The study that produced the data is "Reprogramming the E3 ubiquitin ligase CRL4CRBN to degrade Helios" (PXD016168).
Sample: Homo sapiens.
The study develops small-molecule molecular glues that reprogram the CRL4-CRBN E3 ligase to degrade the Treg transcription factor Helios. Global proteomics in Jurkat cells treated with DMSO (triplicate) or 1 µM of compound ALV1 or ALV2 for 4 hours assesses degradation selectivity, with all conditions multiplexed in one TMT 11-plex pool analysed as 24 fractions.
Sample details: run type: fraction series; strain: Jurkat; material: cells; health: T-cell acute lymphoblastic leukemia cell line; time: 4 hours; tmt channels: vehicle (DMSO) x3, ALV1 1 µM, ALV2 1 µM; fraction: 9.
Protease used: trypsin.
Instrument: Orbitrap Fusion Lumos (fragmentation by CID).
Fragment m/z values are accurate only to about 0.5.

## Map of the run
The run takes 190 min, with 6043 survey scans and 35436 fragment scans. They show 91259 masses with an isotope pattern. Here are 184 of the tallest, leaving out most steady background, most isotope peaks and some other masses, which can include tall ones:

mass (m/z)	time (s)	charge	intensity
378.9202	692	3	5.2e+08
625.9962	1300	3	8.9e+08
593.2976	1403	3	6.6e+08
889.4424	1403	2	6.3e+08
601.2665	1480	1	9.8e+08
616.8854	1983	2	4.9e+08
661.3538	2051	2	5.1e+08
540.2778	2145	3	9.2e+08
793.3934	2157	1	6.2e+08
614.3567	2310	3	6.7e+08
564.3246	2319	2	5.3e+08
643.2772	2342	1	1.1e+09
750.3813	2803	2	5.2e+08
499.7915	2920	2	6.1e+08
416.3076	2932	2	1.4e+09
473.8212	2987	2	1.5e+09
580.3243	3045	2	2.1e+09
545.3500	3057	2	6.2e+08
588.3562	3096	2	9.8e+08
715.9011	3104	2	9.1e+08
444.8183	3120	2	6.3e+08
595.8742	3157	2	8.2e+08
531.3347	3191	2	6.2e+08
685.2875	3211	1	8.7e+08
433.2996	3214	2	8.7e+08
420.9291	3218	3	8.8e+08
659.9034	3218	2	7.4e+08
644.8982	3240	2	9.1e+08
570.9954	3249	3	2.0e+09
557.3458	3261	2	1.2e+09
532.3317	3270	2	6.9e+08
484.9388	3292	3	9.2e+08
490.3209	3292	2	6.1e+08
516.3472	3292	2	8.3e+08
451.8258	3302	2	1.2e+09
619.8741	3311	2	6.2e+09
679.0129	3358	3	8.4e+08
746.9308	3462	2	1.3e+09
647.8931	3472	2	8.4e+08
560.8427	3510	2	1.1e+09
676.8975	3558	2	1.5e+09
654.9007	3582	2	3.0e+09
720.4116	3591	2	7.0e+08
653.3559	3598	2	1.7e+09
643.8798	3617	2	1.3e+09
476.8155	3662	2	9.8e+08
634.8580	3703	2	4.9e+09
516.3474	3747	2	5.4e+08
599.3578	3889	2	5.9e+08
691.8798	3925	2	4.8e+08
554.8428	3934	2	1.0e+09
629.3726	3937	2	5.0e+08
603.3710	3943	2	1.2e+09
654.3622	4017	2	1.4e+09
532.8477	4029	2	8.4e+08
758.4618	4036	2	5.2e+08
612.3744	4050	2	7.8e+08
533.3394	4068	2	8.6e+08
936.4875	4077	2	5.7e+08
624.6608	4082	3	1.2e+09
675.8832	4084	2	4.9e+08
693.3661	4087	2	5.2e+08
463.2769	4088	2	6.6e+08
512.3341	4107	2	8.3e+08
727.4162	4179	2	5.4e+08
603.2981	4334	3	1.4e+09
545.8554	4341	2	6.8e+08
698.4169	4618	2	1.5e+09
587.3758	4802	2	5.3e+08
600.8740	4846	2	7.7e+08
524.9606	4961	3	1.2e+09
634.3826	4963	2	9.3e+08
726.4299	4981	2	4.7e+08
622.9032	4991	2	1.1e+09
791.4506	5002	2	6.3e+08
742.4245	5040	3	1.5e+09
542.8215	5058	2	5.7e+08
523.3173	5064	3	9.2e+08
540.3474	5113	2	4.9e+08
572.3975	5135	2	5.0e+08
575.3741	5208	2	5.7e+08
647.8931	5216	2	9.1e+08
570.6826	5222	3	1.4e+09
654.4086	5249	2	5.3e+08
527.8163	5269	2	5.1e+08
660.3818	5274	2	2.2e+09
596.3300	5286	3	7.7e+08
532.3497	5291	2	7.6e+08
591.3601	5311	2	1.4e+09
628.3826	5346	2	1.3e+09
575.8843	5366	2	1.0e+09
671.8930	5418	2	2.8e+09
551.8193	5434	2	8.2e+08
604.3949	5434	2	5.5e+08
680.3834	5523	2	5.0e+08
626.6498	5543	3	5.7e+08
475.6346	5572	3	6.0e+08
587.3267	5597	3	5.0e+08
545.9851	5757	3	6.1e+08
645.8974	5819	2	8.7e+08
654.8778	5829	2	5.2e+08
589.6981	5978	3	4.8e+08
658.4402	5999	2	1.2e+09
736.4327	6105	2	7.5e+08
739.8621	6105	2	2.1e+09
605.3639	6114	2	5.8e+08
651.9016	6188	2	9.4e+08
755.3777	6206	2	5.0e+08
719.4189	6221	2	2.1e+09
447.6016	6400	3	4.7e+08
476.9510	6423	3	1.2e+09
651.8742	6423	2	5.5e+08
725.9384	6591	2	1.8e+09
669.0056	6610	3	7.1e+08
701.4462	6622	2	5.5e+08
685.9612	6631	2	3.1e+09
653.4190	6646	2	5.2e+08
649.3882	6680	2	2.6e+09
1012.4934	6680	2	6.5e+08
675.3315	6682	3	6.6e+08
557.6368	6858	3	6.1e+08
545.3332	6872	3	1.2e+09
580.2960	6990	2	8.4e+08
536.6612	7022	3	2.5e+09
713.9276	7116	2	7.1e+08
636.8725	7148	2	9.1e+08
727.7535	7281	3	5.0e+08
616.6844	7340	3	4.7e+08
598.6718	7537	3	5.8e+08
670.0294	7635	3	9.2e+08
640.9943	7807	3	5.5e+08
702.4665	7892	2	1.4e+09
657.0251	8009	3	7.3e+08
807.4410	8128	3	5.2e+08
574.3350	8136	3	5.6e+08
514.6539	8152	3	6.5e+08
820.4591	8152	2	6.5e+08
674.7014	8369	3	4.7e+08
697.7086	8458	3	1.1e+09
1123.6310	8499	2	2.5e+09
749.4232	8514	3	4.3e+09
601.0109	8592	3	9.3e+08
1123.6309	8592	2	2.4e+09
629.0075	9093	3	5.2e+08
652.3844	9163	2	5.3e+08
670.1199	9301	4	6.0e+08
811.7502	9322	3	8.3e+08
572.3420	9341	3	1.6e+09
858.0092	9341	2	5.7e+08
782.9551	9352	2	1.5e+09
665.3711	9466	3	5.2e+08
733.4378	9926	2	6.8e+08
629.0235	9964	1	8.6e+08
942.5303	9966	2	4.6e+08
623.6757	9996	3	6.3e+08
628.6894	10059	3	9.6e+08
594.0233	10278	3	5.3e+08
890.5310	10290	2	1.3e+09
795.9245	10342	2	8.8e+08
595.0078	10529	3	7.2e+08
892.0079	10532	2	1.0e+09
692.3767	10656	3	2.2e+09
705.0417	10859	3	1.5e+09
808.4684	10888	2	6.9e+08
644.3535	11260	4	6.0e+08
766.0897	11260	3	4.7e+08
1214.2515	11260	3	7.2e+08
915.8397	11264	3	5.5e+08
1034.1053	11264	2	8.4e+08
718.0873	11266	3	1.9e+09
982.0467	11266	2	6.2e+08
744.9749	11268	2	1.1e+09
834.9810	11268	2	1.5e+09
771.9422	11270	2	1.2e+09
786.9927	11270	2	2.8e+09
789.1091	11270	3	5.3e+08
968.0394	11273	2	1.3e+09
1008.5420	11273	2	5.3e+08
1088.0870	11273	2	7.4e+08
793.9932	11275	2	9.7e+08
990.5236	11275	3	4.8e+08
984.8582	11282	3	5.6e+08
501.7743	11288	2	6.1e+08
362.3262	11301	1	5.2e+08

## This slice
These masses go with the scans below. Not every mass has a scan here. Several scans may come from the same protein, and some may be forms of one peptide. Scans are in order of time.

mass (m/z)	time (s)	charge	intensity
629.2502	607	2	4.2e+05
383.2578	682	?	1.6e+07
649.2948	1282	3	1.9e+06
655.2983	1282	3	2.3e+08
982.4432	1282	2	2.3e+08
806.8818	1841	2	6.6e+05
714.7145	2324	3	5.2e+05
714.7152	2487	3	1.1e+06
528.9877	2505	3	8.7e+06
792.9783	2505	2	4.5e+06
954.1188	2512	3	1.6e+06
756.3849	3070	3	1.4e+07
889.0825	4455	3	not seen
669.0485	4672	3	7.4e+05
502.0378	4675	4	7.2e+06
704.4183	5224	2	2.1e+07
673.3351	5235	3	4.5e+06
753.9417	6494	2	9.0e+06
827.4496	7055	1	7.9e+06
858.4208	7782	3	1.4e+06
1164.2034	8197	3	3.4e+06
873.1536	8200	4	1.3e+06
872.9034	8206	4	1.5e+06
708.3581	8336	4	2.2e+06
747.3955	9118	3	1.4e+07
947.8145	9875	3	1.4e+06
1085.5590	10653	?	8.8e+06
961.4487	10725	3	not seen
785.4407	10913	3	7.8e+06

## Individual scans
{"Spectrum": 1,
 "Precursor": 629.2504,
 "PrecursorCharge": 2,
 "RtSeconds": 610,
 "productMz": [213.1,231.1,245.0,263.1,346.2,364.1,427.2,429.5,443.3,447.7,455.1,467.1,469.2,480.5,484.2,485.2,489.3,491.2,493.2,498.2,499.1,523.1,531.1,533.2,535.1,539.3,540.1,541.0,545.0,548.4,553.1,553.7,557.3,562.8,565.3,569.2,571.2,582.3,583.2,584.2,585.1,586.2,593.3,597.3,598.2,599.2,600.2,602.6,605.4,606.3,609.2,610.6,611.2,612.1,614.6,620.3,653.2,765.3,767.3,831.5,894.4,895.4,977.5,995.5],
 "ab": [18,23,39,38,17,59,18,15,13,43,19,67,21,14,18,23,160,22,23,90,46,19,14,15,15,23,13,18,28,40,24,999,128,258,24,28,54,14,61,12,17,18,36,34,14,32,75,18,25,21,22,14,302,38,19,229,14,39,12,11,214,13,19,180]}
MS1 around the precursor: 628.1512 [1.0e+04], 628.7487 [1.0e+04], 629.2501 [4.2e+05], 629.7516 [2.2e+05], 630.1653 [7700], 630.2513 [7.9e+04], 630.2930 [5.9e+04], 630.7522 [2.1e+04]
Proposed peptide: (tmt)-TC(cam)NC(cam)ETED
Confidence: 99%
Alternatives: n/a
From: Heterogeneous nuclear ribonucleoprotein U (HNRNPU, Q00839)
Peak annotations:
- y2-H2O, 245.0
- y2, 263.1
- y3, 364.1
- b2, 491.2
- y4, 493.2
- b3, 605.4
- p-H2O++, 620.3
- b4, 765.3
- b5, 894.4
- b5 13C, 895.4
- b6, 995.5

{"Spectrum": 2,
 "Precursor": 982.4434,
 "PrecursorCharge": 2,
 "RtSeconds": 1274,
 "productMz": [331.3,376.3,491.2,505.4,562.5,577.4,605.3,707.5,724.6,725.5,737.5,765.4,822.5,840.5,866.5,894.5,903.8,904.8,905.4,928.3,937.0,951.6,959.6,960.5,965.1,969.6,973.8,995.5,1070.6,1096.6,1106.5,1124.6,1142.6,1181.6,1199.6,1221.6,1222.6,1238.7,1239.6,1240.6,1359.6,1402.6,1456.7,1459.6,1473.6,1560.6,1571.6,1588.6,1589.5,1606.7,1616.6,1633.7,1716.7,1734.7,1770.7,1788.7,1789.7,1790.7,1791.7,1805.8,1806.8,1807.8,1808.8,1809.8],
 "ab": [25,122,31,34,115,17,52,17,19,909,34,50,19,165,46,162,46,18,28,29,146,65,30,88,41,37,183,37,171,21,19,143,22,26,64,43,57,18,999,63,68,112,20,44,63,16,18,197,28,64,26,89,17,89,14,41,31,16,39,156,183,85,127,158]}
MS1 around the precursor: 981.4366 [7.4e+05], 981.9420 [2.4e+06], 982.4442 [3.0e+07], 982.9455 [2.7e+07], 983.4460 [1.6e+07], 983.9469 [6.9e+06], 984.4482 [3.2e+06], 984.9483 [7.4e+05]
Compared with scan 1, the neutral mass is about 706.39 Da heavier. The peaks in common include that scan's b2, b3, b4, b5 and b6. Shifted by that mass: that scan's y2 to 969.6 (y6 here), y3 to 1070.6 (y7 here), y4 to 1199.6 (y8 here).
Proposed peptide: (tmt)-TC(cam)NC(cam)ETEDYGEK(tmt)
Confidence: 99%
Alternatives: n/a
From: Heterogeneous nuclear ribonucleoprotein U (HNRNPU, Q00839)
Peak annotations:
- b1, 331.3
- y1, 376.3
- b2, 491.2
- y2, 505.4
- y3, 562.5
- a3, 577.4
- b3, 605.3
- y4-H2O, 707.5
- y4, 725.5
- b4, 765.4
- y5-H2O, 822.5
- y5, 840.5
- a5, 866.5
- b5, 894.5
- y6-H2O, 951.6
- y6, 969.6
- p-H2O++, 973.8
- b6, 995.5
- y7, 1070.6
- a7, 1096.6
- b7-H2O, 1106.5
- b7, 1124.6
- y8-H2O, 1181.6
- y8, 1199.6
- b8-H2O, 1221.6
- b8-NH3, 1222.6
- b8, 1239.6
- b8 13C, 1240.6
- y9, 1359.6
- b9, 1402.6
- y10-NH3, 1456.7
- b10, 1459.6
- y10, 1473.6
- b11, 1588.6
- b11 13C, 1589.5
- y11-NH3, 1616.6
- y11, 1633.7

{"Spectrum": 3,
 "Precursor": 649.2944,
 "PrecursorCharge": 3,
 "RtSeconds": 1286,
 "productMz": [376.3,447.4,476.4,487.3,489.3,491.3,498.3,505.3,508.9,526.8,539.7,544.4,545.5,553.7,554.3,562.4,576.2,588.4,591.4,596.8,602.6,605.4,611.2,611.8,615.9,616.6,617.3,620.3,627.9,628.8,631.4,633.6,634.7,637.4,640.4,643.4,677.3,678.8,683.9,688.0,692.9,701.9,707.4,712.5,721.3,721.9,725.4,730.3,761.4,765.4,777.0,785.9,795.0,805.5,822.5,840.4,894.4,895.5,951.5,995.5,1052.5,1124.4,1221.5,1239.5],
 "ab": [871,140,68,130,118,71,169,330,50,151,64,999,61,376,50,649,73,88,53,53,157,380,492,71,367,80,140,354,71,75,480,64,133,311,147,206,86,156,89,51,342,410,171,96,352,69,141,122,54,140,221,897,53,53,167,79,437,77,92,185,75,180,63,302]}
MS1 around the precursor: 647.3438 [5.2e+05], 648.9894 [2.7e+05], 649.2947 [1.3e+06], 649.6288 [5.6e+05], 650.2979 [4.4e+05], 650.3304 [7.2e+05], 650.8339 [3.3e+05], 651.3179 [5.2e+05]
Proposed peptide: unidentified

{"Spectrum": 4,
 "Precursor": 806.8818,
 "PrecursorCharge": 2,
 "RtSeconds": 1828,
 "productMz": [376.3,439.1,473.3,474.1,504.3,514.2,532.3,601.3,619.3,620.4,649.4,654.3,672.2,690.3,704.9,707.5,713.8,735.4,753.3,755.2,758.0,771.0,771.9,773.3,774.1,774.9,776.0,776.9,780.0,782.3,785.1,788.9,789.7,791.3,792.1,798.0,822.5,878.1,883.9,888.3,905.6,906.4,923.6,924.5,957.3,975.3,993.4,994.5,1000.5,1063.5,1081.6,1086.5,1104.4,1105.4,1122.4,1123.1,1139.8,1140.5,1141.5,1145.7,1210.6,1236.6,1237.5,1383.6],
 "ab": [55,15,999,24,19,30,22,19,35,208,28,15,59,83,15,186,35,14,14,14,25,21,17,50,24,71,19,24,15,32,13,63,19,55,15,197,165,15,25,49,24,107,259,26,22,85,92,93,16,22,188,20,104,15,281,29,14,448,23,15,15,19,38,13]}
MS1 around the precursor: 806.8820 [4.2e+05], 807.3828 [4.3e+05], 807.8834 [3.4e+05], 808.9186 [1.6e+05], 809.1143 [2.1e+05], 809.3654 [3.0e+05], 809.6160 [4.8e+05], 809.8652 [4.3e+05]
Proposed peptide: GEESESATDSFPK(tmt)
Confidence: 99%
Alternatives: n/a
From: A-kinase anchor protein 9 (AKAP9, Q99996)
Peak annotations:
- y1, 376.3
- y2, 473.3
- y2 13C, 474.1
- b5-H2O, 514.2
- b6-H2O, 601.3
- b6, 619.3
- y3, 620.4
- y10++, 649.4
- b7-H2O, 672.2
- b7, 690.3
- y4, 707.5
- y11++, 713.8
- b8-H2O, 773.3
- b8-H2O 13C, 774.1
- b8, 791.3
- p-H2O++, 798.0
- y5, 822.5
- b9-H2O, 888.3
- y6-H2O, 905.6
- b9, 906.4
- y6, 923.6
- y6 13C, 924.5
- b10-H2O, 975.3
- b10, 993.4
- y7, 994.5
- y8-H2O, 1063.5
- y8, 1081.6
- b11-H2O, 1122.4
- b11, 1140.5
- b11 13C, 1141.5
- b12, 1237.5

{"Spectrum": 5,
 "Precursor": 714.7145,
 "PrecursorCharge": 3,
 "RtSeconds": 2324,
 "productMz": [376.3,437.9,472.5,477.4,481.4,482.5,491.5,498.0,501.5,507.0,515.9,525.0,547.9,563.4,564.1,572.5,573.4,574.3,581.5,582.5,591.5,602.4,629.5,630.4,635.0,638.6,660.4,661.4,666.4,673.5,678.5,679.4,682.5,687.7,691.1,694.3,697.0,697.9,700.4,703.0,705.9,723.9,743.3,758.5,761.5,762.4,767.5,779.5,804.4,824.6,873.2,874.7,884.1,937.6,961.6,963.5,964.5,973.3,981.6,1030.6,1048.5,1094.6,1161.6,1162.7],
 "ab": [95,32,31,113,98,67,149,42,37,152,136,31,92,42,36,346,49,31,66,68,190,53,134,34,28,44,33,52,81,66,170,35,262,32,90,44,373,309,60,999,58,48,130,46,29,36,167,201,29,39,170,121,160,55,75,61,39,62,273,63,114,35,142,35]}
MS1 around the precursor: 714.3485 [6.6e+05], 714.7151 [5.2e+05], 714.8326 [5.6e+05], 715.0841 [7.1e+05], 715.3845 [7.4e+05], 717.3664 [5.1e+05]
Proposed peptide: (tmt)-GLTTTGNSSLN(deam)STSNTK(tmt)
Confidence: 95%
Alternatives: n/a
From: Zinc finger RNA-binding protein (ZFR, Q96KR1)
Peak annotations:
- y1, 376.3
- y2, 477.4
- b8++, 481.4
- y7++, 491.5
- b3, 501.5
- b9-H2O++, 515.9
- b9++, 525.0
- y8++, 547.9
- b10-H2O++, 572.5
- b10++, 581.5
- y3, 591.5
- b4, 602.4
- y10++, 635.0
- y4-H2O, 660.4
- y4-NH3, 661.4
- y4, 678.5
- y4 13C, 679.4
- b12++, 682.5
- b13-H2O++, 723.9
- y5-H2O, 761.5
- b14-H2O++, 767.5
- y5, 779.5
- b7, 874.7
- b16++, 884.1
- b8, 961.6
- y7-H2O, 963.5
- y7, 981.6
- b9-H2O, 1030.6
- b9, 1048.5
- y8, 1094.6
- b10, 1161.6
- b10 13C, 1162.7

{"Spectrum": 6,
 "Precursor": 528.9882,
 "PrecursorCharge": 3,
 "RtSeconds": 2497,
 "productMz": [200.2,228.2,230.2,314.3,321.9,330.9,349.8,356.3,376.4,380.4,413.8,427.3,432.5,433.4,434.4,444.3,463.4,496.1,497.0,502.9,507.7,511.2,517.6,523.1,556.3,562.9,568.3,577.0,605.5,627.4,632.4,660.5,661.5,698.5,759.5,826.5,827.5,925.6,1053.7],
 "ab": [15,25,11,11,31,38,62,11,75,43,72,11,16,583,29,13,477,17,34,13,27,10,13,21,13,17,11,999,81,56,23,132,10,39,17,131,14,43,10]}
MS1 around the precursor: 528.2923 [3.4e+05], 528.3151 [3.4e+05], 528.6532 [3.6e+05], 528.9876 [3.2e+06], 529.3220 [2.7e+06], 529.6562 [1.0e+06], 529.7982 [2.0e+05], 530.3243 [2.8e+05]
Proposed peptide: (tmt)-TGPAAAQVQVGK(tmt)
Confidence: 99%
Alternatives: n/a
From: Treacle protein (TCOF1, Q13428)
Peak annotations:
- y4++, 330.9
- b6++, 349.8
- y1, 376.4
- y5++, 380.4
- b7++, 413.8
- y2, 433.4
- y2 13C, 434.4
- b8++, 463.4
- p-H2O+++, 523.1
- b10++, 577.0
- b11++, 605.5
- b5, 627.4
- y4, 660.5
- y4 13C, 661.5
- b6, 698.5
- b7, 826.5
- b7 13C, 827.5
- b8, 925.6
- b9, 1053.7

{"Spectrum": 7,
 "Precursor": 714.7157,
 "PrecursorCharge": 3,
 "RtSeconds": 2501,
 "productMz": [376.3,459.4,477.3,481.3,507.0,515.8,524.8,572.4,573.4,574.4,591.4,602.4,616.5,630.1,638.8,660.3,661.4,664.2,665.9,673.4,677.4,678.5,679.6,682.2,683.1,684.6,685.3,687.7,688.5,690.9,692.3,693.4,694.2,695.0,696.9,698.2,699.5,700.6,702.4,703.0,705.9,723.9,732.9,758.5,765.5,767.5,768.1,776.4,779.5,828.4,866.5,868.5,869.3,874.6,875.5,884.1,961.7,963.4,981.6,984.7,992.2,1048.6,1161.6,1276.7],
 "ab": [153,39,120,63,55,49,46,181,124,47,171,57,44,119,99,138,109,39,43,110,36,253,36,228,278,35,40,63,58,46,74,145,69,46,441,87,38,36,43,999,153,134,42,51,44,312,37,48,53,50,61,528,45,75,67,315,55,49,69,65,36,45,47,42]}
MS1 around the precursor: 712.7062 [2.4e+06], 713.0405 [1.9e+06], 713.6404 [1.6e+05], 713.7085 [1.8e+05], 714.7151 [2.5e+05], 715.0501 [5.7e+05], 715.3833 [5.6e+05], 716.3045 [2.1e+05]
Same precursor as scan 5, but 3 min later. Recurring here: that scan's b12++, b16++, y1, y2, y3, y4, y5 and y7.
Proposed peptide: (tmt)-GLTTTGNSSLN(deam)STSNTK(tmt)
Confidence: 99%
Alternatives: n/a
From: Zinc finger RNA-binding protein (ZFR, Q96KR1)
Peak annotations:
- y1, 376.3
- y2-H2O, 459.4
- y2, 477.3
- b8++, 481.3
- b9++, 524.8
- b10-H2O++, 572.4
- y3, 591.4
- b4, 602.4
- b11-H2O++, 630.1
- b11++, 638.8
- b12-H2O++, 673.4
- y4, 678.5
- y4 13C, 679.6
- b12++, 682.2
- b13-H2O++, 723.9
- b14-H2O++, 767.5
- b14++, 776.4
- y5, 779.5
- y6, 866.5
- b7, 874.6
- b16++, 884.1
- b8, 961.7
- y7, 981.6
- b9, 1048.6
- b10, 1161.6
- b11, 1276.7

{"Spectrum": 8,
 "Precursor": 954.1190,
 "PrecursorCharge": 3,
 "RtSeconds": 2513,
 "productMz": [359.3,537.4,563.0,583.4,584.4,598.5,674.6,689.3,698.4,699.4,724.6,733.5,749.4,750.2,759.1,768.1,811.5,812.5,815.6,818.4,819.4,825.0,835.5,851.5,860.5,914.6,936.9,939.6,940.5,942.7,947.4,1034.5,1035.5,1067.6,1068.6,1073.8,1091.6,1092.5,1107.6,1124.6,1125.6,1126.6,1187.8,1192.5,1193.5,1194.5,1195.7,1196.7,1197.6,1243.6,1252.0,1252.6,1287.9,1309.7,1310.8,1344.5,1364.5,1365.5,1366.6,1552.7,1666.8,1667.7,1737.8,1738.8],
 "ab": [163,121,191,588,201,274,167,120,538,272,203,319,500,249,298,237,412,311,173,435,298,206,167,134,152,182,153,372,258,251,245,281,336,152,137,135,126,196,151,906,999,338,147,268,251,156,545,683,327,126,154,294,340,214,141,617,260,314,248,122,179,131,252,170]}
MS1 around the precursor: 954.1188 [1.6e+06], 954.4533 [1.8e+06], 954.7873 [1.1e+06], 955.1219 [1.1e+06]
Proposed peptide: (tmt)-EENSEESGTGDTSLAGQQLDSHALR
Confidence: 99%
Alternatives: n/a
From: BTB/POZ domain-containing protein 9 (BTBD9, Q96Q07)
Peak annotations:
- y3 or b1, 359.3
- y10++, 563.0
- y5, 583.4
- y11++, 598.5
- b4, 689.3
- y6, 698.4
- y6 13C, 699.4
- b12-H2O++, 724.6
- b12++, 733.5
- y14++, 749.4
- b13-H2O++, 768.1
- y7, 811.5
- b5, 818.4
- b5 13C, 819.4
- y8, 939.6
- y8 13C, 940.5
- b6, 947.4
- b7, 1034.5
- y9, 1067.6
- b8, 1091.6
- y10-NH3, 1107.6
- y10, 1124.6
- b9, 1192.5
- b9 13C, 1193.5
- y11, 1195.7
- y24++ or b22++, 1252.0
- b11, 1364.5
- b13, 1552.7

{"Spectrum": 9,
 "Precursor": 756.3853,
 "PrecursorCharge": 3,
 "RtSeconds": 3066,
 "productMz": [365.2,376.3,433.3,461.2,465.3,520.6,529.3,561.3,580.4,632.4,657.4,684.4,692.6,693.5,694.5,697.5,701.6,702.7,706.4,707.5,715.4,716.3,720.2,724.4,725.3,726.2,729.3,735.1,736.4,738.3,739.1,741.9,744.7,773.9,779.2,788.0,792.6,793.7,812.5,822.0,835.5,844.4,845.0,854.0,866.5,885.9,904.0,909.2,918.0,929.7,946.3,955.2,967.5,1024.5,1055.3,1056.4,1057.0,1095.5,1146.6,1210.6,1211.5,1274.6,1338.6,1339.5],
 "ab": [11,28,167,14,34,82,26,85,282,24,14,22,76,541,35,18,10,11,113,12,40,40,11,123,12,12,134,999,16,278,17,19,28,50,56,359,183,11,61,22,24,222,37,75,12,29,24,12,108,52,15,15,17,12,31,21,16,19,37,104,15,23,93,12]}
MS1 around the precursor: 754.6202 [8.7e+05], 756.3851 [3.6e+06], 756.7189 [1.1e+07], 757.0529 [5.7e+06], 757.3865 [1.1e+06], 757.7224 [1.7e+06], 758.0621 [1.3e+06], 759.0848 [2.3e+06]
Proposed peptide: (tmt)-ESDAM(ox)STQDQHVLFGK(tmt)
Confidence: 99%
Alternatives: n/a
From: A-kinase anchor protein 9 (AKAP9, Q99996)
Peak annotations:
- y1, 376.3
- y2, 433.3
- y6++, 465.3
- y7++, 529.3
- b3, 561.3
- y3, 580.4
- b4, 632.4
- y10-H2O++, 692.6
- y4, 693.5
- y4 13C, 694.5
- b11-H2O++, 729.3
- b11++, 738.3
- b12++, 788.0
- y5, 792.6
- y5 13C, 793.7
- b13-H2O++, 835.5
- b13++, 844.4
- y13++, 854.0
- b14++, 918.0
- y6, 929.7
- b8, 1095.5
- b9, 1210.6
- b9 13C, 1211.5
- b10, 1338.6
- b10 13C, 1339.5

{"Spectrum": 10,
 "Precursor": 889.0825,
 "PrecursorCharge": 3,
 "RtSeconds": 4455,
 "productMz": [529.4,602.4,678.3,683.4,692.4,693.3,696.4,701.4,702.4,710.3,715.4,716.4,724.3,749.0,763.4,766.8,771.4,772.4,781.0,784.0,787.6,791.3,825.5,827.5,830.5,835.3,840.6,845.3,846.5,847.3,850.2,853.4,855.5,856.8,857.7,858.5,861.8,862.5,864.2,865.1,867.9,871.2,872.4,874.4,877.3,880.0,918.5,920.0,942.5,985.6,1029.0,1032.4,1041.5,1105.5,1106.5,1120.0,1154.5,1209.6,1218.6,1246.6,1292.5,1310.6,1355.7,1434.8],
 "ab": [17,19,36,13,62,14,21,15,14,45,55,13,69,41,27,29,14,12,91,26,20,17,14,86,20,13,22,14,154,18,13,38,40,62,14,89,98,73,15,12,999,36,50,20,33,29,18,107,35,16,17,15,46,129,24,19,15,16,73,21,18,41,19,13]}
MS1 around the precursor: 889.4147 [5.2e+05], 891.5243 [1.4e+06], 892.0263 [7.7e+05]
Proposed peptide: (tmt)-TATVGGAMM(ox)GSTHIYDMSTVM(ox)SR
Confidence: 95%
Alternatives: n/a
From: Splicing factor 3B subunit 2 (SF3B2, Q13435)
Peak annotations:
- y6, 696.4
- b13-H2O++, 715.4
- b13++, 724.3
- y13-H2O++, 763.4
- b14++, 781.0
- y7, 827.5
- b16++, 920.0
- y8, 942.5
- y9, 1105.5
- y9 13C, 1106.5
- b11, 1209.6
- y10, 1218.6
- b12, 1310.6
- y11, 1355.7

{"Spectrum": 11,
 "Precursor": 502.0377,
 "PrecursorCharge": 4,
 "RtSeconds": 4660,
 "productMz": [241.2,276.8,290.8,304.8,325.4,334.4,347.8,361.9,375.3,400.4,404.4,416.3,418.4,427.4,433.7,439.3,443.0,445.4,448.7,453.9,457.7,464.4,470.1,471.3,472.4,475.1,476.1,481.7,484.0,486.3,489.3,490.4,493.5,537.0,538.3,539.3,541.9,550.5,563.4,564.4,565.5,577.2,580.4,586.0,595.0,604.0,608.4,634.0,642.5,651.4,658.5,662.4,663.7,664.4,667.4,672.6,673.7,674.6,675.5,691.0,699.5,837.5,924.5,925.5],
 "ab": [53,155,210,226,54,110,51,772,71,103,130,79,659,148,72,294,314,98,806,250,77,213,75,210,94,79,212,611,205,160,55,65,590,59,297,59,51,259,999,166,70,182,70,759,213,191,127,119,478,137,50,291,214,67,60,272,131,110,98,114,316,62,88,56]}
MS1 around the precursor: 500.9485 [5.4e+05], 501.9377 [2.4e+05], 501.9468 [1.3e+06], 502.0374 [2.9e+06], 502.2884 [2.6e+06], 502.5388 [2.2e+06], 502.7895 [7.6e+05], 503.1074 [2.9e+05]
Proposed peptide: (tmt)-LQHNLAVSNHVFQLR
Confidence: 99%
Alternatives: n/a
From: Zinc finger MIZ domain-containing protein 2 (ZMIZ2, Q8NF64)
Peak annotations:
- b3++, 304.8
- y8+++, 334.4
- b4++, 361.9
- y6++, 400.4
- y3, 416.3
- b5++, 418.4
- b10+++, 448.7
- b6++, 453.9
- b2, 471.3
- b11+++, 481.7
- y9++, 550.5
- y4, 563.4
- y4 13C, 564.4
- a3, 580.4
- y10++, 586.0
- b9-H2O++, 595.0
- b9++, 604.0
- b3, 608.4
- y11++, 642.5
- y5, 662.4
- b10++, 672.6
- y12++, 699.5

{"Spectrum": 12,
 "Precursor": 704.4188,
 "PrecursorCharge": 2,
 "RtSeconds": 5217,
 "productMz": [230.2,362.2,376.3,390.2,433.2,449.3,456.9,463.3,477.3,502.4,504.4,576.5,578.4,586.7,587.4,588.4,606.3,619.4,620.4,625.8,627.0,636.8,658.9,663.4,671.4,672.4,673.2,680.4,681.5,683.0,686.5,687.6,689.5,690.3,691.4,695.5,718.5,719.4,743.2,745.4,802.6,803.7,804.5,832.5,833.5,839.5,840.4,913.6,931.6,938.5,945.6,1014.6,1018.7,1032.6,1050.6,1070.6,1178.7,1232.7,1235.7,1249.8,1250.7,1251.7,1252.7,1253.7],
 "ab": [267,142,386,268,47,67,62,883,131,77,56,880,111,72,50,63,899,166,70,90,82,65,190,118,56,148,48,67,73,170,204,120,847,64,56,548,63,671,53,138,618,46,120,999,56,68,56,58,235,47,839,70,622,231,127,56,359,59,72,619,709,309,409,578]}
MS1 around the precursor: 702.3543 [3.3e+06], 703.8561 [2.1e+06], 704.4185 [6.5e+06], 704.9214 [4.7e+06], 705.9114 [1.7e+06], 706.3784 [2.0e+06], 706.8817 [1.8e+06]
Proposed peptide: (tmt)-C(cam)SELLLSK(tmt)
Confidence: 99%
Alternatives: n/a
From: A-kinase anchor protein 9 (AKAP9, Q99996)
Peak annotations:
- a1, 362.2
- y1, 376.3
- b1, 390.2
- a2, 449.3
- y2, 463.3
- b2, 477.3
- y3, 576.5
- a3, 578.4
- b3-H2O, 588.4
- b3, 606.3
- y4, 689.5
- y4 13C, 690.3
- p-H2O++, 695.5
- b4, 719.4
- y5, 802.6
- y5 13C, 803.7
- a5, 804.5
- b5, 832.5
- b5 13C, 833.5
- y6-H2O, 913.6
- y6, 931.6
- b6, 945.6
- b7-H2O, 1014.6
- y7, 1018.7
- b7, 1032.6

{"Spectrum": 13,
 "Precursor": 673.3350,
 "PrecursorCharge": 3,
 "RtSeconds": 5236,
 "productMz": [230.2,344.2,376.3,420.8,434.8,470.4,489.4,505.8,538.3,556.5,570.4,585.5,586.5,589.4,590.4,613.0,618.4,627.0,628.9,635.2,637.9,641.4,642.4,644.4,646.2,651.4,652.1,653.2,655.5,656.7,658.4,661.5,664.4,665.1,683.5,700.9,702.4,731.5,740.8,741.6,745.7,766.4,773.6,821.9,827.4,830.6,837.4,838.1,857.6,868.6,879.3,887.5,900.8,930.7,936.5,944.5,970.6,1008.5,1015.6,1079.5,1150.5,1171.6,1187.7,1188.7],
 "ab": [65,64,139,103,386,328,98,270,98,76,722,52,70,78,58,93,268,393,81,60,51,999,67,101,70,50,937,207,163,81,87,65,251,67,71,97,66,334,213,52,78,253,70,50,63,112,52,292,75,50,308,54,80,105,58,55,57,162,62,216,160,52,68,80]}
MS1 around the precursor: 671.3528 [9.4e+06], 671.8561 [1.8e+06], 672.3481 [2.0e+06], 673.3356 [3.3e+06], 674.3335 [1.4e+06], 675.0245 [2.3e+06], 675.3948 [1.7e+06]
Proposed peptide: (tmt)-MQELHAAEILDM(ox)ESR
Confidence: 99%
Alternatives: n/a
From: A-kinase anchor protein 9 (AKAP9, Q99996)
Peak annotations:
- b5++, 434.8
- b6++, 470.4
- b2, 489.4
- b7++, 505.8
- y4, 538.3
- b8++, 570.4
- b3, 618.4
- b9++, 627.0
- y11++, 644.4
- b10++, 683.5
- y12++, 700.9
- b4, 731.5
- b11++, 740.8
- y6, 766.4
- b5, 868.6
- b13++, 879.3
- y8, 1008.5
- y9, 1079.5
- y10, 1150.5

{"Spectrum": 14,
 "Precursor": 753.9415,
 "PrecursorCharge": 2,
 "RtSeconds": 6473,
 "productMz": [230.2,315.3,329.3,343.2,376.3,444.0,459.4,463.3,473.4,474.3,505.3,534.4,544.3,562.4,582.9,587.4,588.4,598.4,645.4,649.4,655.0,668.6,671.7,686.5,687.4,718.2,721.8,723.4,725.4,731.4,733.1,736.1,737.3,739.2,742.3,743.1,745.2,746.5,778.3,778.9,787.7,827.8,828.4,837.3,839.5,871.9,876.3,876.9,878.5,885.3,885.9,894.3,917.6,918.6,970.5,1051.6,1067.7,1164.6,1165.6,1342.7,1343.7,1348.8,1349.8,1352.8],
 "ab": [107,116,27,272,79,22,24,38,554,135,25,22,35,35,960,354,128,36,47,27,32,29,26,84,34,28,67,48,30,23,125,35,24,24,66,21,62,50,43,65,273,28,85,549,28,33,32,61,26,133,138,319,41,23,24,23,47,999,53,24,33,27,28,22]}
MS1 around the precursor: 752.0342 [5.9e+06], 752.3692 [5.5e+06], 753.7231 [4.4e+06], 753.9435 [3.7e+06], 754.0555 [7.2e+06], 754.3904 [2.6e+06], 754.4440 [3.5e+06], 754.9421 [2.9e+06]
Proposed peptide: (tmt)-IPPMNYVSK(tmt)
Confidence: 99%
Alternatives: n/a
From: Isoform 2 of Galectin-8 (LGALS8, O00214-2)
Peak annotations:
- a1, 315.3
- b1, 343.2
- y1, 376.3
- y2, 463.3
- y7++, 534.4
- y3-H2O, 544.3
- y3, 562.4
- y8++, 582.9
- y4, 725.4
- y5, 839.5
- a6, 917.6
- y6, 970.5
- y7, 1067.7
- y8, 1164.6
- y8 13C, 1165.6

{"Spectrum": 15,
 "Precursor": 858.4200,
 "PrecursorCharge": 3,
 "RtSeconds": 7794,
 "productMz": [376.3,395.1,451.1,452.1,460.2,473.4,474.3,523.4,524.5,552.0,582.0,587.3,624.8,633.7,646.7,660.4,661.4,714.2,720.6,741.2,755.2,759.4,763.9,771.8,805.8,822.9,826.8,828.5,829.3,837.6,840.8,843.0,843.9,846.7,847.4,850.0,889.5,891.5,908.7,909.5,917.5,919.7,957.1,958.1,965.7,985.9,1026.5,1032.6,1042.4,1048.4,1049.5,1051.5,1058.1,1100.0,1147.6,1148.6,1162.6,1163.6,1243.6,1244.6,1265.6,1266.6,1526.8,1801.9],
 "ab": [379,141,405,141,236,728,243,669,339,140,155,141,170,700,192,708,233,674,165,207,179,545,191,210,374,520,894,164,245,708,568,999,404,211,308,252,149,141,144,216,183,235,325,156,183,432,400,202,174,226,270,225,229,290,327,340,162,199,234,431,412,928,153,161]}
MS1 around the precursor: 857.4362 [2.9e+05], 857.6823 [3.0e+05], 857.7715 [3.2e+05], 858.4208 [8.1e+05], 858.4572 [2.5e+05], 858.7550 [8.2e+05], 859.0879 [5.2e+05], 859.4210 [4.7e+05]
Proposed peptide: (tmt)-DDTVVC(cam)LDTYNC(cam)DLHFK(tmt)
Confidence: 99%
Alternatives: n/a
From: Heterogeneous nuclear ribonucleoprotein U (HNRNPU, Q00839)
Peak annotations:
- y1, 376.3
- b2, 460.2
- y2, 523.4
- y7++, 582.0
- b9++, 624.8
- y3 or b4, 660.4
- y9++, 714.2
- b5, 759.4
- y10++, 771.8
- a6, 891.5
- b7, 1032.6
- b8, 1147.6
- y7, 1162.6

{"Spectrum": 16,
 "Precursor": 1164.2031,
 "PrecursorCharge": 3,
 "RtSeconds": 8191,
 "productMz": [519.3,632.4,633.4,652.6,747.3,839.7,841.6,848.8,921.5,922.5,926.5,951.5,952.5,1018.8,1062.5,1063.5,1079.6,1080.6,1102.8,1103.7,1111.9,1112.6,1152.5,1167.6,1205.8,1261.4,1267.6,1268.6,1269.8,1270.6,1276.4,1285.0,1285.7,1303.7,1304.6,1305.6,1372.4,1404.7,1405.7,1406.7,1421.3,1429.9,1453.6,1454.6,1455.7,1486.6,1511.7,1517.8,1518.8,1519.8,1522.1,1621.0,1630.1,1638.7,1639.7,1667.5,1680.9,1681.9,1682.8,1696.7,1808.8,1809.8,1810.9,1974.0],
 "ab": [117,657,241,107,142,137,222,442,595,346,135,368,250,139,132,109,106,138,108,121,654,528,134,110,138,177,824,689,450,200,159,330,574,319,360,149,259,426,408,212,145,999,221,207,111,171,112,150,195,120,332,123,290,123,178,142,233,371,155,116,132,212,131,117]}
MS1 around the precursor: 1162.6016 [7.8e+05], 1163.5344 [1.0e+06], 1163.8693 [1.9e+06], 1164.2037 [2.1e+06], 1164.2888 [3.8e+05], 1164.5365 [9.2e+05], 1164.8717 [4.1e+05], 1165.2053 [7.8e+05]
Proposed peptide: (tmt)-EIC(cam)SSDSGSDWGQGIYLTHSQ(deam)GFDIASEGR isolated at M+1
Confidence: 70%
Alternatives: (tmt)-EIC(cam)SSDSGSDWGQGIYLTHSQGFDIASEGR isolated at M+2, probability 15%; something unlisted, probability 15%
From: A-kinase anchor protein 9 (AKAP9, Q99996)
Peak annotations (top candidate):
- y5, 519.3
- y6 or b3, 632.4
- y7, 747.3
- y15++, 841.6
- b6, 921.5
- b6 13C, 922.5
- y17++, 926.5
- y9, 951.5
- y9 13C, 952.5
- y10-H2O, 1062.5
- y10-H2O 13C, 1063.5
- y10, 1080.6
- y20++, 1111.9
- b9, 1152.5
- y11, 1167.6
- b20++, 1205.8
- b10, 1267.6
- b10 13C, 1268.6
- y24-H2O++, 1276.4
- y24++, 1285.0
- y12, 1304.6
- y12 13C, 1305.6
- b23++, 1372.4
- y13, 1405.7
- y13 13C, 1406.7
- y27++ or b24++, 1429.9
- b11, 1453.6
- b11 13C, 1454.6
- b25++, 1486.6
- y14, 1518.8
- y14 13C, 1519.8
- b26++, 1522.1
- b28-H2O++, 1621.0
- b28++, 1630.1
- b13, 1638.7
- y15, 1681.9
- y15 13C, 1682.8
- b15, 1808.8

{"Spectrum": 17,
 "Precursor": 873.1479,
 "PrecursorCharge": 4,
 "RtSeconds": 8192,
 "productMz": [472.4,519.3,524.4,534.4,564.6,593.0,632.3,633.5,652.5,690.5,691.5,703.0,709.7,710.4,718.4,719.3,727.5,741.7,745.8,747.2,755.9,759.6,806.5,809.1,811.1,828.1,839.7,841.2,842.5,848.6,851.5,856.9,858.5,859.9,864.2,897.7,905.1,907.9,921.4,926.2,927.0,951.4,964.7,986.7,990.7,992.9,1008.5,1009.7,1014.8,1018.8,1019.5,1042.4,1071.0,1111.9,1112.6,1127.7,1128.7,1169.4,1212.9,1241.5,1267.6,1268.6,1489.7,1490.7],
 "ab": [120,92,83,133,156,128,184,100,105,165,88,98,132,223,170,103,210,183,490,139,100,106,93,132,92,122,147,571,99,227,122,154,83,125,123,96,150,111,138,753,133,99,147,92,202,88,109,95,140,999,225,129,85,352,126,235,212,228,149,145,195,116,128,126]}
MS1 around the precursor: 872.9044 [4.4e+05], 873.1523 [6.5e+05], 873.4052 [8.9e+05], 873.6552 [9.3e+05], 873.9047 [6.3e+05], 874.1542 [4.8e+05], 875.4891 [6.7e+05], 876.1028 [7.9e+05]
Proposed peptide: (tmt)-EIC(cam)SSDSGSDWGQ(deam)GIYLTHSQGFDIASEGR
Confidence: 55%
Alternatives: (tmt)-EIC(cam)SSDSGSDWGQGIYLTHSQ(deam)GFDIASEGR, probability 30%
From: A-kinase anchor protein 9 (AKAP9, Q99996)
Peak annotations (top candidate):
- b2, 472.4
- y5, 519.3
- y6 or b3, 632.3
- y12++, 652.5
- y13++, 703.0
- y7, 747.2
- y14++, 759.6
- b5, 806.5
- y15++, 841.2
- y16++, 897.7
- b6, 921.4
- y17++, 926.2
- y9, 951.4
- y18++, 990.7
- b7, 1008.5
- y19++, 1018.8
- y20++, 1111.9
- y23++, 1241.5
- b10, 1267.6
- b10 13C, 1268.6

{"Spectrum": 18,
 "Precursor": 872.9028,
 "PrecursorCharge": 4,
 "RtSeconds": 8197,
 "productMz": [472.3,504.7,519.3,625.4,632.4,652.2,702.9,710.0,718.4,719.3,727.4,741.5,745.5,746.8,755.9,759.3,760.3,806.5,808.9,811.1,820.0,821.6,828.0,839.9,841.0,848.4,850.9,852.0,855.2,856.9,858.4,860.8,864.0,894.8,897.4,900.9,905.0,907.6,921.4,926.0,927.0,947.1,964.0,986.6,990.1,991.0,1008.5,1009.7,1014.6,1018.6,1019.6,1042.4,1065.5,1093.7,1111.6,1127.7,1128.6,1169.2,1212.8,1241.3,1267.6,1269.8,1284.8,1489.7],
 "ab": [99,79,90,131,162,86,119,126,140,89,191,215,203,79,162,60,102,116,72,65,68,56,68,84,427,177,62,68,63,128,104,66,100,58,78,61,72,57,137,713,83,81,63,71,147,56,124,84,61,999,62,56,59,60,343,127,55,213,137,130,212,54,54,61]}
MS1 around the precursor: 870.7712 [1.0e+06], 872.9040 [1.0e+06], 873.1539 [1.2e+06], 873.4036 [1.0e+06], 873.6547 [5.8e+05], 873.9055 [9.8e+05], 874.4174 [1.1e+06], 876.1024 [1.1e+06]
Proposed peptide: (tmt)-EIC(cam)SSDSGSDWGQGIYLTHSQGFDIASEGR
Confidence: 99%
Alternatives: n/a
From: A-kinase anchor protein 9 (AKAP9, Q99996)
Peak annotations:
- b2, 472.3
- y5, 519.3
- y6 or b3, 632.4
- y13++, 702.9
- b11++, 727.4
- y20+++, 741.5
- b12++, 755.9
- b5, 806.5
- y15++, 841.0
- y24+++, 856.9
- y16++, 897.4
- b15++, 905.0
- b6, 921.4
- y17++, 926.0
- b16++, 986.6
- y18++, 990.1
- b7, 1008.5
- b7 13C, 1009.7
- y19++, 1018.6
- b8, 1065.5
- b18++, 1093.7
- y20++, 1111.6
- y21++, 1169.2
- y22++, 1212.8
- y23++, 1241.3
- b10, 1267.6
- b21++, 1269.8
- y24++, 1284.8

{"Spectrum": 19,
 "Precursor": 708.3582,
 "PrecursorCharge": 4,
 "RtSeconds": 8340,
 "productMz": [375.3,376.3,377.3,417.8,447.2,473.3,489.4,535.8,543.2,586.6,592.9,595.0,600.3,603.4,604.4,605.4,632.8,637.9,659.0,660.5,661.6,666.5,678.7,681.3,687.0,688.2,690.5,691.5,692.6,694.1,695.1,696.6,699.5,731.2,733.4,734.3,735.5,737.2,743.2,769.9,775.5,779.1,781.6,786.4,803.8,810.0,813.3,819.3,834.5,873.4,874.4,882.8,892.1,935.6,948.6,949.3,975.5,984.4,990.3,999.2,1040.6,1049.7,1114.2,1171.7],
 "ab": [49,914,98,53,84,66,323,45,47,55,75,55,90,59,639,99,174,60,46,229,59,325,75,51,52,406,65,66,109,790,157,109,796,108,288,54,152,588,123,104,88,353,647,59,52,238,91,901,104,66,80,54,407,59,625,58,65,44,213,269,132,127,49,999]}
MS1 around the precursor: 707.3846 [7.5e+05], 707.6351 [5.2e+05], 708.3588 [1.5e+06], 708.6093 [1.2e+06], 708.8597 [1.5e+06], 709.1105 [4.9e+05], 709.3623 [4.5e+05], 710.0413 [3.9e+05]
Proposed peptide: DTSNHFHVFVGDLSPEITTEDIK(tmt)
Confidence: 99%
Alternatives: n/a
From: Nucleolysin TIAR (TIAL1, Q01085)
Peak annotations:
- y1, 376.3
- y1 13C, 377.3
- y5++, 417.8
- y2, 489.4
- b9++, 543.2
- b10++, 592.9
- y3, 604.4
- y3 13C, 605.4
- b17+++, 632.8
- y9++, 637.9
- b18+++, 666.5
- y4, 733.4
- y4 13C, 734.3
- b13++, 735.5
- b20+++, 743.2
- b14-H2O++, 769.9
- b14++, 779.1
- b21+++, 781.6
- b22+++, 819.3
- y5, 834.5
- y14++, 873.4
- b16++, 892.1
- y6, 935.6
- b17++, 948.6
- b18-H2O++, 990.3
- b18++, 999.2
- b19-H2O++, 1040.6
- b19++, 1049.7
- b20++, 1114.2
- b21++, 1171.7

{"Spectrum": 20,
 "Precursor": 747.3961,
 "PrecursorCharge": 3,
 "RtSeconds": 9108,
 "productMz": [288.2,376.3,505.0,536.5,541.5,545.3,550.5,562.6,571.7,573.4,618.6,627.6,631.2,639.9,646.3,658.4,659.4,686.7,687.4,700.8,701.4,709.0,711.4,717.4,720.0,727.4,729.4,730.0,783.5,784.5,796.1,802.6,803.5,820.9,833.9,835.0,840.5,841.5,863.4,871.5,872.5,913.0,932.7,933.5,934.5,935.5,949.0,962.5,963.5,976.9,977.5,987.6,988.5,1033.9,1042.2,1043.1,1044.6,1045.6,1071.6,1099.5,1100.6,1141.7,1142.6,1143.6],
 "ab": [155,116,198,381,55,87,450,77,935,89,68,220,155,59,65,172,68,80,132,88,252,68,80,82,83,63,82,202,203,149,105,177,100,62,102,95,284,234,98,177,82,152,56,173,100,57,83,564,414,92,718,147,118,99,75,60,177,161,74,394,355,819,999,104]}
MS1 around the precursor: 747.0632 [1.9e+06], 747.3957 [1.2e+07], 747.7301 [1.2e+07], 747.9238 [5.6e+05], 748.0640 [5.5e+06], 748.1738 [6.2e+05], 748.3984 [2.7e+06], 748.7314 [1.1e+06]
Proposed peptide: (tmt)-DSLLSGC(cam)HPGFGPLGVELR
Confidence: 99%
Alternatives: n/a
From: DNA polymerase subunit gamma-2 (POLG2, Q9UHN1)
Peak annotations:
- y2, 288.2
- b3, 545.3
- b8++, 550.5
- y11++, 571.7
- y5, 573.4
- b10-H2O++, 618.6
- b10++, 627.6
- y12++, 639.9
- b4, 658.4
- b4 13C, 659.4
- b11++, 700.8
- a5, 717.4
- y13++, 720.0
- b5-H2O, 727.4
- b12++, 729.4
- y7, 783.5
- b6, 802.6
- b6 13C, 803.5
- y8, 840.5
- b7, 962.5
- b7 13C, 963.5
- b17++, 976.9
- y9, 987.6
- y9 13C, 988.5
- y10, 1044.6
- a8, 1071.6
- b8, 1099.5
- y11, 1141.7

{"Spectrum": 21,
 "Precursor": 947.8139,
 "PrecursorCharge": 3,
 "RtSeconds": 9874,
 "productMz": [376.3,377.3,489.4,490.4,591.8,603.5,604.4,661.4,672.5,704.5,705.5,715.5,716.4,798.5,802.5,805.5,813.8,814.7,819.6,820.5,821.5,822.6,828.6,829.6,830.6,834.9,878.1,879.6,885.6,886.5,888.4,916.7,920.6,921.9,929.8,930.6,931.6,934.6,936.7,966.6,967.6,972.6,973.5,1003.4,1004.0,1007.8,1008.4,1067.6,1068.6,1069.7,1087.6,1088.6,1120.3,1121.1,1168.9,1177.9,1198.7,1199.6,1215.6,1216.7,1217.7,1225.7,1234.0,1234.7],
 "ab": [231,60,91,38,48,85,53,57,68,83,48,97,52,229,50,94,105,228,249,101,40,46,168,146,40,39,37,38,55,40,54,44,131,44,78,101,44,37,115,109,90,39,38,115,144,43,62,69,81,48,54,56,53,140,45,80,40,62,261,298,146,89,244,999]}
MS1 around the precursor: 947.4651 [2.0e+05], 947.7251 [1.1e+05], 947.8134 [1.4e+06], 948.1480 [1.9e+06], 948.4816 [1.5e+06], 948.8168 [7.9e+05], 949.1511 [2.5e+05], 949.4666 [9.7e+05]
Proposed peptide: (tmt)-EVSGLLGSDQPDSEMTFDTNIK(tmt)
Confidence: 99%
Alternatives: n/a
From: Protein associated with UVRAG as autophagy enhancer (RUBCNL, Q9H714)
Peak annotations:
- y1, 376.3
- y1 13C, 377.3
- y2, 489.4
- y2 13C, 490.4
- y3, 603.5
- y4, 704.5
- b5, 715.5
- b5 13C, 716.4
- y5-NH3, 802.5
- y12++ or b14-H2O++, 813.8
- y5, 819.6
- y5 13C, 820.5
- b6, 828.6
- y13++, 878.1
- b7, 885.6
- b7 13C, 886.5
- y6, 966.6
- b8, 972.6
- y7, 1067.6
- b9, 1087.6
- b10, 1215.6

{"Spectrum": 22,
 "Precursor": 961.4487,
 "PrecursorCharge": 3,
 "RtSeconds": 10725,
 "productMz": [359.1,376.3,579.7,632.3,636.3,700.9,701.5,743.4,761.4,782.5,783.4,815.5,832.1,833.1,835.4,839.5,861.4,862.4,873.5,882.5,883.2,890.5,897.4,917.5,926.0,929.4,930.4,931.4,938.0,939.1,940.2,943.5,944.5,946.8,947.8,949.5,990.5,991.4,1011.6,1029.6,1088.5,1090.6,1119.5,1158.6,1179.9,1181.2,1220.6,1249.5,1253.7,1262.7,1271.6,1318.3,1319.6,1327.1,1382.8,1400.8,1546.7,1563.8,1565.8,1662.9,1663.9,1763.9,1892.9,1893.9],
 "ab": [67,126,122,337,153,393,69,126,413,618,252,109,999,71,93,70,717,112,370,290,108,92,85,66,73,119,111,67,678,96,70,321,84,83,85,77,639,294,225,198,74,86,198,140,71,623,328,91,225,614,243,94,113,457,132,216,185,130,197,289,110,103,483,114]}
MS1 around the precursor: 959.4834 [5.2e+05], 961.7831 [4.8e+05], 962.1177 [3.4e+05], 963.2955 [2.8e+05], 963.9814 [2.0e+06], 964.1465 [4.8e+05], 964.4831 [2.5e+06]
Proposed peptide: (tmt)-GSDSPAADVEIEYVTEEPEIYEPN
Confidence: 99%
Alternatives: n/a
From: Splicing factor 3B subunit 2 (SF3B2, Q13435)
Peak annotations:
- y3, 359.1
- b12++, 700.9
- b13++, 782.5
- b7, 815.5
- b14++, 832.1
- y7, 861.4
- y7 13C, 862.4
- b15-H2O++, 873.5
- b15++, 882.5
- b16-H2O++, 938.0
- y8, 990.5
- y8 13C, 991.4
- b9-H2O or b17++, 1011.6
- b9, 1029.6
- y9, 1119.5
- b10, 1158.6
- b20++, 1181.2
- y10, 1220.6
- b11-H2O or b21-H2O++, 1253.7
- b21++, 1262.7
- b11, 1271.6
- b22-H2O++, 1318.3
- y11, 1319.6
- b22++, 1327.1
- b12-H2O, 1382.8
- b12, 1400.8
- b13, 1563.8
- b14, 1662.9
- b14 13C, 1663.9
- b15, 1763.9
- b16, 1892.9
- b16 13C, 1893.9

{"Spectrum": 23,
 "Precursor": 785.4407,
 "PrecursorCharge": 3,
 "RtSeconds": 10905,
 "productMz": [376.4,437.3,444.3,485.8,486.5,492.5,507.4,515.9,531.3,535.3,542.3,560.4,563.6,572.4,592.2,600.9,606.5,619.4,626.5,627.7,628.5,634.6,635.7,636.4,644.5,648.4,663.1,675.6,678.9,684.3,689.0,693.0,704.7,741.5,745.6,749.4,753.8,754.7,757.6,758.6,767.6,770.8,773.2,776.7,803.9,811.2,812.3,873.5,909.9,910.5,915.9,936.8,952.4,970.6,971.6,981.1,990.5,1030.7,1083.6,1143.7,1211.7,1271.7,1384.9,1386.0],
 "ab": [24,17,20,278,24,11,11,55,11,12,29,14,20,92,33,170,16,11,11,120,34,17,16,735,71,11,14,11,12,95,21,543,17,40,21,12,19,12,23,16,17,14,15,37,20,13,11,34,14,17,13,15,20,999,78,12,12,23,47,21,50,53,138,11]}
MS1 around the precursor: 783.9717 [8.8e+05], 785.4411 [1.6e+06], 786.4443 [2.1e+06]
Proposed peptide: (tmt)-TLSLSGNQLGALPPQLC(cam)SLR
Confidence: 99%
Alternatives: n/a
From: Leucine-rich repeat-containing protein 57 (LRRC57, Q8N9N7)
Peak annotations:
- y8++, 485.8
- b8++, 515.9
- y9++, 542.3
- b9++, 572.4
- b10++, 600.9
- b11-H2O++, 627.7
- b11++, 636.4
- b4, 644.5
- b12-H2O++, 684.3
- b12++, 693.0
- b13++, 741.5
- y6, 776.7
- y7, 873.5
- y8, 970.6
- y8 13C, 971.6
- b8, 1030.7
- y9, 1083.6
- b9, 1143.7
- y11, 1211.7
- b11, 1271.7
- b12, 1384.9
- b12 13C, 1386.0

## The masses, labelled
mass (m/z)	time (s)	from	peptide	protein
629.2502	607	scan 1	(tmt)-TC(cam)NC(cam)ETED	HNRNPU
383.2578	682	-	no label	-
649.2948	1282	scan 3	no label	-
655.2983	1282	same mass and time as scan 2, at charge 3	(tmt)-TC(cam)NC(cam)ETEDYGEK(tmt)	HNRNPU
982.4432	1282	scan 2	(tmt)-TC(cam)NC(cam)ETEDYGEK(tmt)	HNRNPU
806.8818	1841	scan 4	GEESESATDSFPK(tmt)	AKAP9
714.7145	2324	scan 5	(tmt)-GLTTTGNSSLN(deam)STSNTK(tmt)	ZFR
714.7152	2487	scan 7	(tmt)-GLTTTGNSSLN(deam)STSNTK(tmt)	ZFR
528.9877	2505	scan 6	(tmt)-TGPAAAQVQVGK(tmt)	TCOF1
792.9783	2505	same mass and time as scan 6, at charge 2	(tmt)-TGPAAAQVQVGK(tmt)	TCOF1
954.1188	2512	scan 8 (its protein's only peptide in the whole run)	(tmt)-EENSEESGTGDTSLAGQQLDSHALR	BTBD9 (rests on one peptide)
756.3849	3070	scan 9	(tmt)-ESDAM(ox)STQDQHVLFGK(tmt)	AKAP9
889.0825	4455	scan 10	(tmt)-TATVGGAMM(ox)GSTHIYDMSTVM(ox)SR	SF3B2
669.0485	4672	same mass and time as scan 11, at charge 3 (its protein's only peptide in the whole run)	(tmt)-LQHNLAVSNHVFQLR	ZMIZ2 (rests on one peptide)
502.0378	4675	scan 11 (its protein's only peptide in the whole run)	(tmt)-LQHNLAVSNHVFQLR	ZMIZ2 (rests on one peptide)
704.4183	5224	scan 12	(tmt)-C(cam)SELLLSK(tmt)	AKAP9
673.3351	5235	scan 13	(tmt)-MQELHAAEILDM(ox)ESR	AKAP9
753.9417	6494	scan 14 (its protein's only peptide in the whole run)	(tmt)-IPPMNYVSK(tmt)	LGALS8 (rests on one peptide)
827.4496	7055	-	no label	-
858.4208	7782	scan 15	(tmt)-DDTVVC(cam)LDTYNC(cam)DLHFK(tmt)	HNRNPU
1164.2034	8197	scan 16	(tmt)-EIC(cam)SSDSGSDWGQGIYLTHSQ(deam)GFDIASEGR isolated at M+1 (uncertain)	AKAP9
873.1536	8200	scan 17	(tmt)-EIC(cam)SSDSGSDWGQ(deam)GIYLTHSQGFDIASEGR (site uncertain)	AKAP9
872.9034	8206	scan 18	(tmt)-EIC(cam)SSDSGSDWGQGIYLTHSQGFDIASEGR	AKAP9
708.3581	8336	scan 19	DTSNHFHVFVGDLSPEITTEDIK(tmt)	TIAL1
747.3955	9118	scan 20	(tmt)-DSLLSGC(cam)HPGFGPLGVELR	POLG2
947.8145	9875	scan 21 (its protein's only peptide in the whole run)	(tmt)-EVSGLLGSDQPDSEMTFDTNIK(tmt)	RUBCNL (rests on one peptide)
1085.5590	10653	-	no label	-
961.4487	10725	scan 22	(tmt)-GSDSPAADVEIEYVTEEPEIYEPN	SF3B2
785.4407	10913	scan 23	(tmt)-TLSLSGNQLGALPPQLC(cam)SLR	LRRC57

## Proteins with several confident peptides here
- Scans 1, 2 and 15: 3 peptides of Heterogeneous nuclear ribonucleoprotein U (HNRNPU, Q00839). These scans cover residues 284-300 and 388-399 of its 825 residues.
- Scans 4, 9, 12, 13, 16, 17 and 18: 5 peptides of A-kinase anchor protein 9 (AKAP9, Q99996). These scans cover residues 2125-2132, 2267-2282, 2831-2845 and 2899-2941 of its 3907 residues.
- Scans 10 and 22: 2 peptides of Splicing factor 3B subunit 2 (SF3B2, Q13435). These scans cover residues 359-382 and 792-814 of its 895 residues.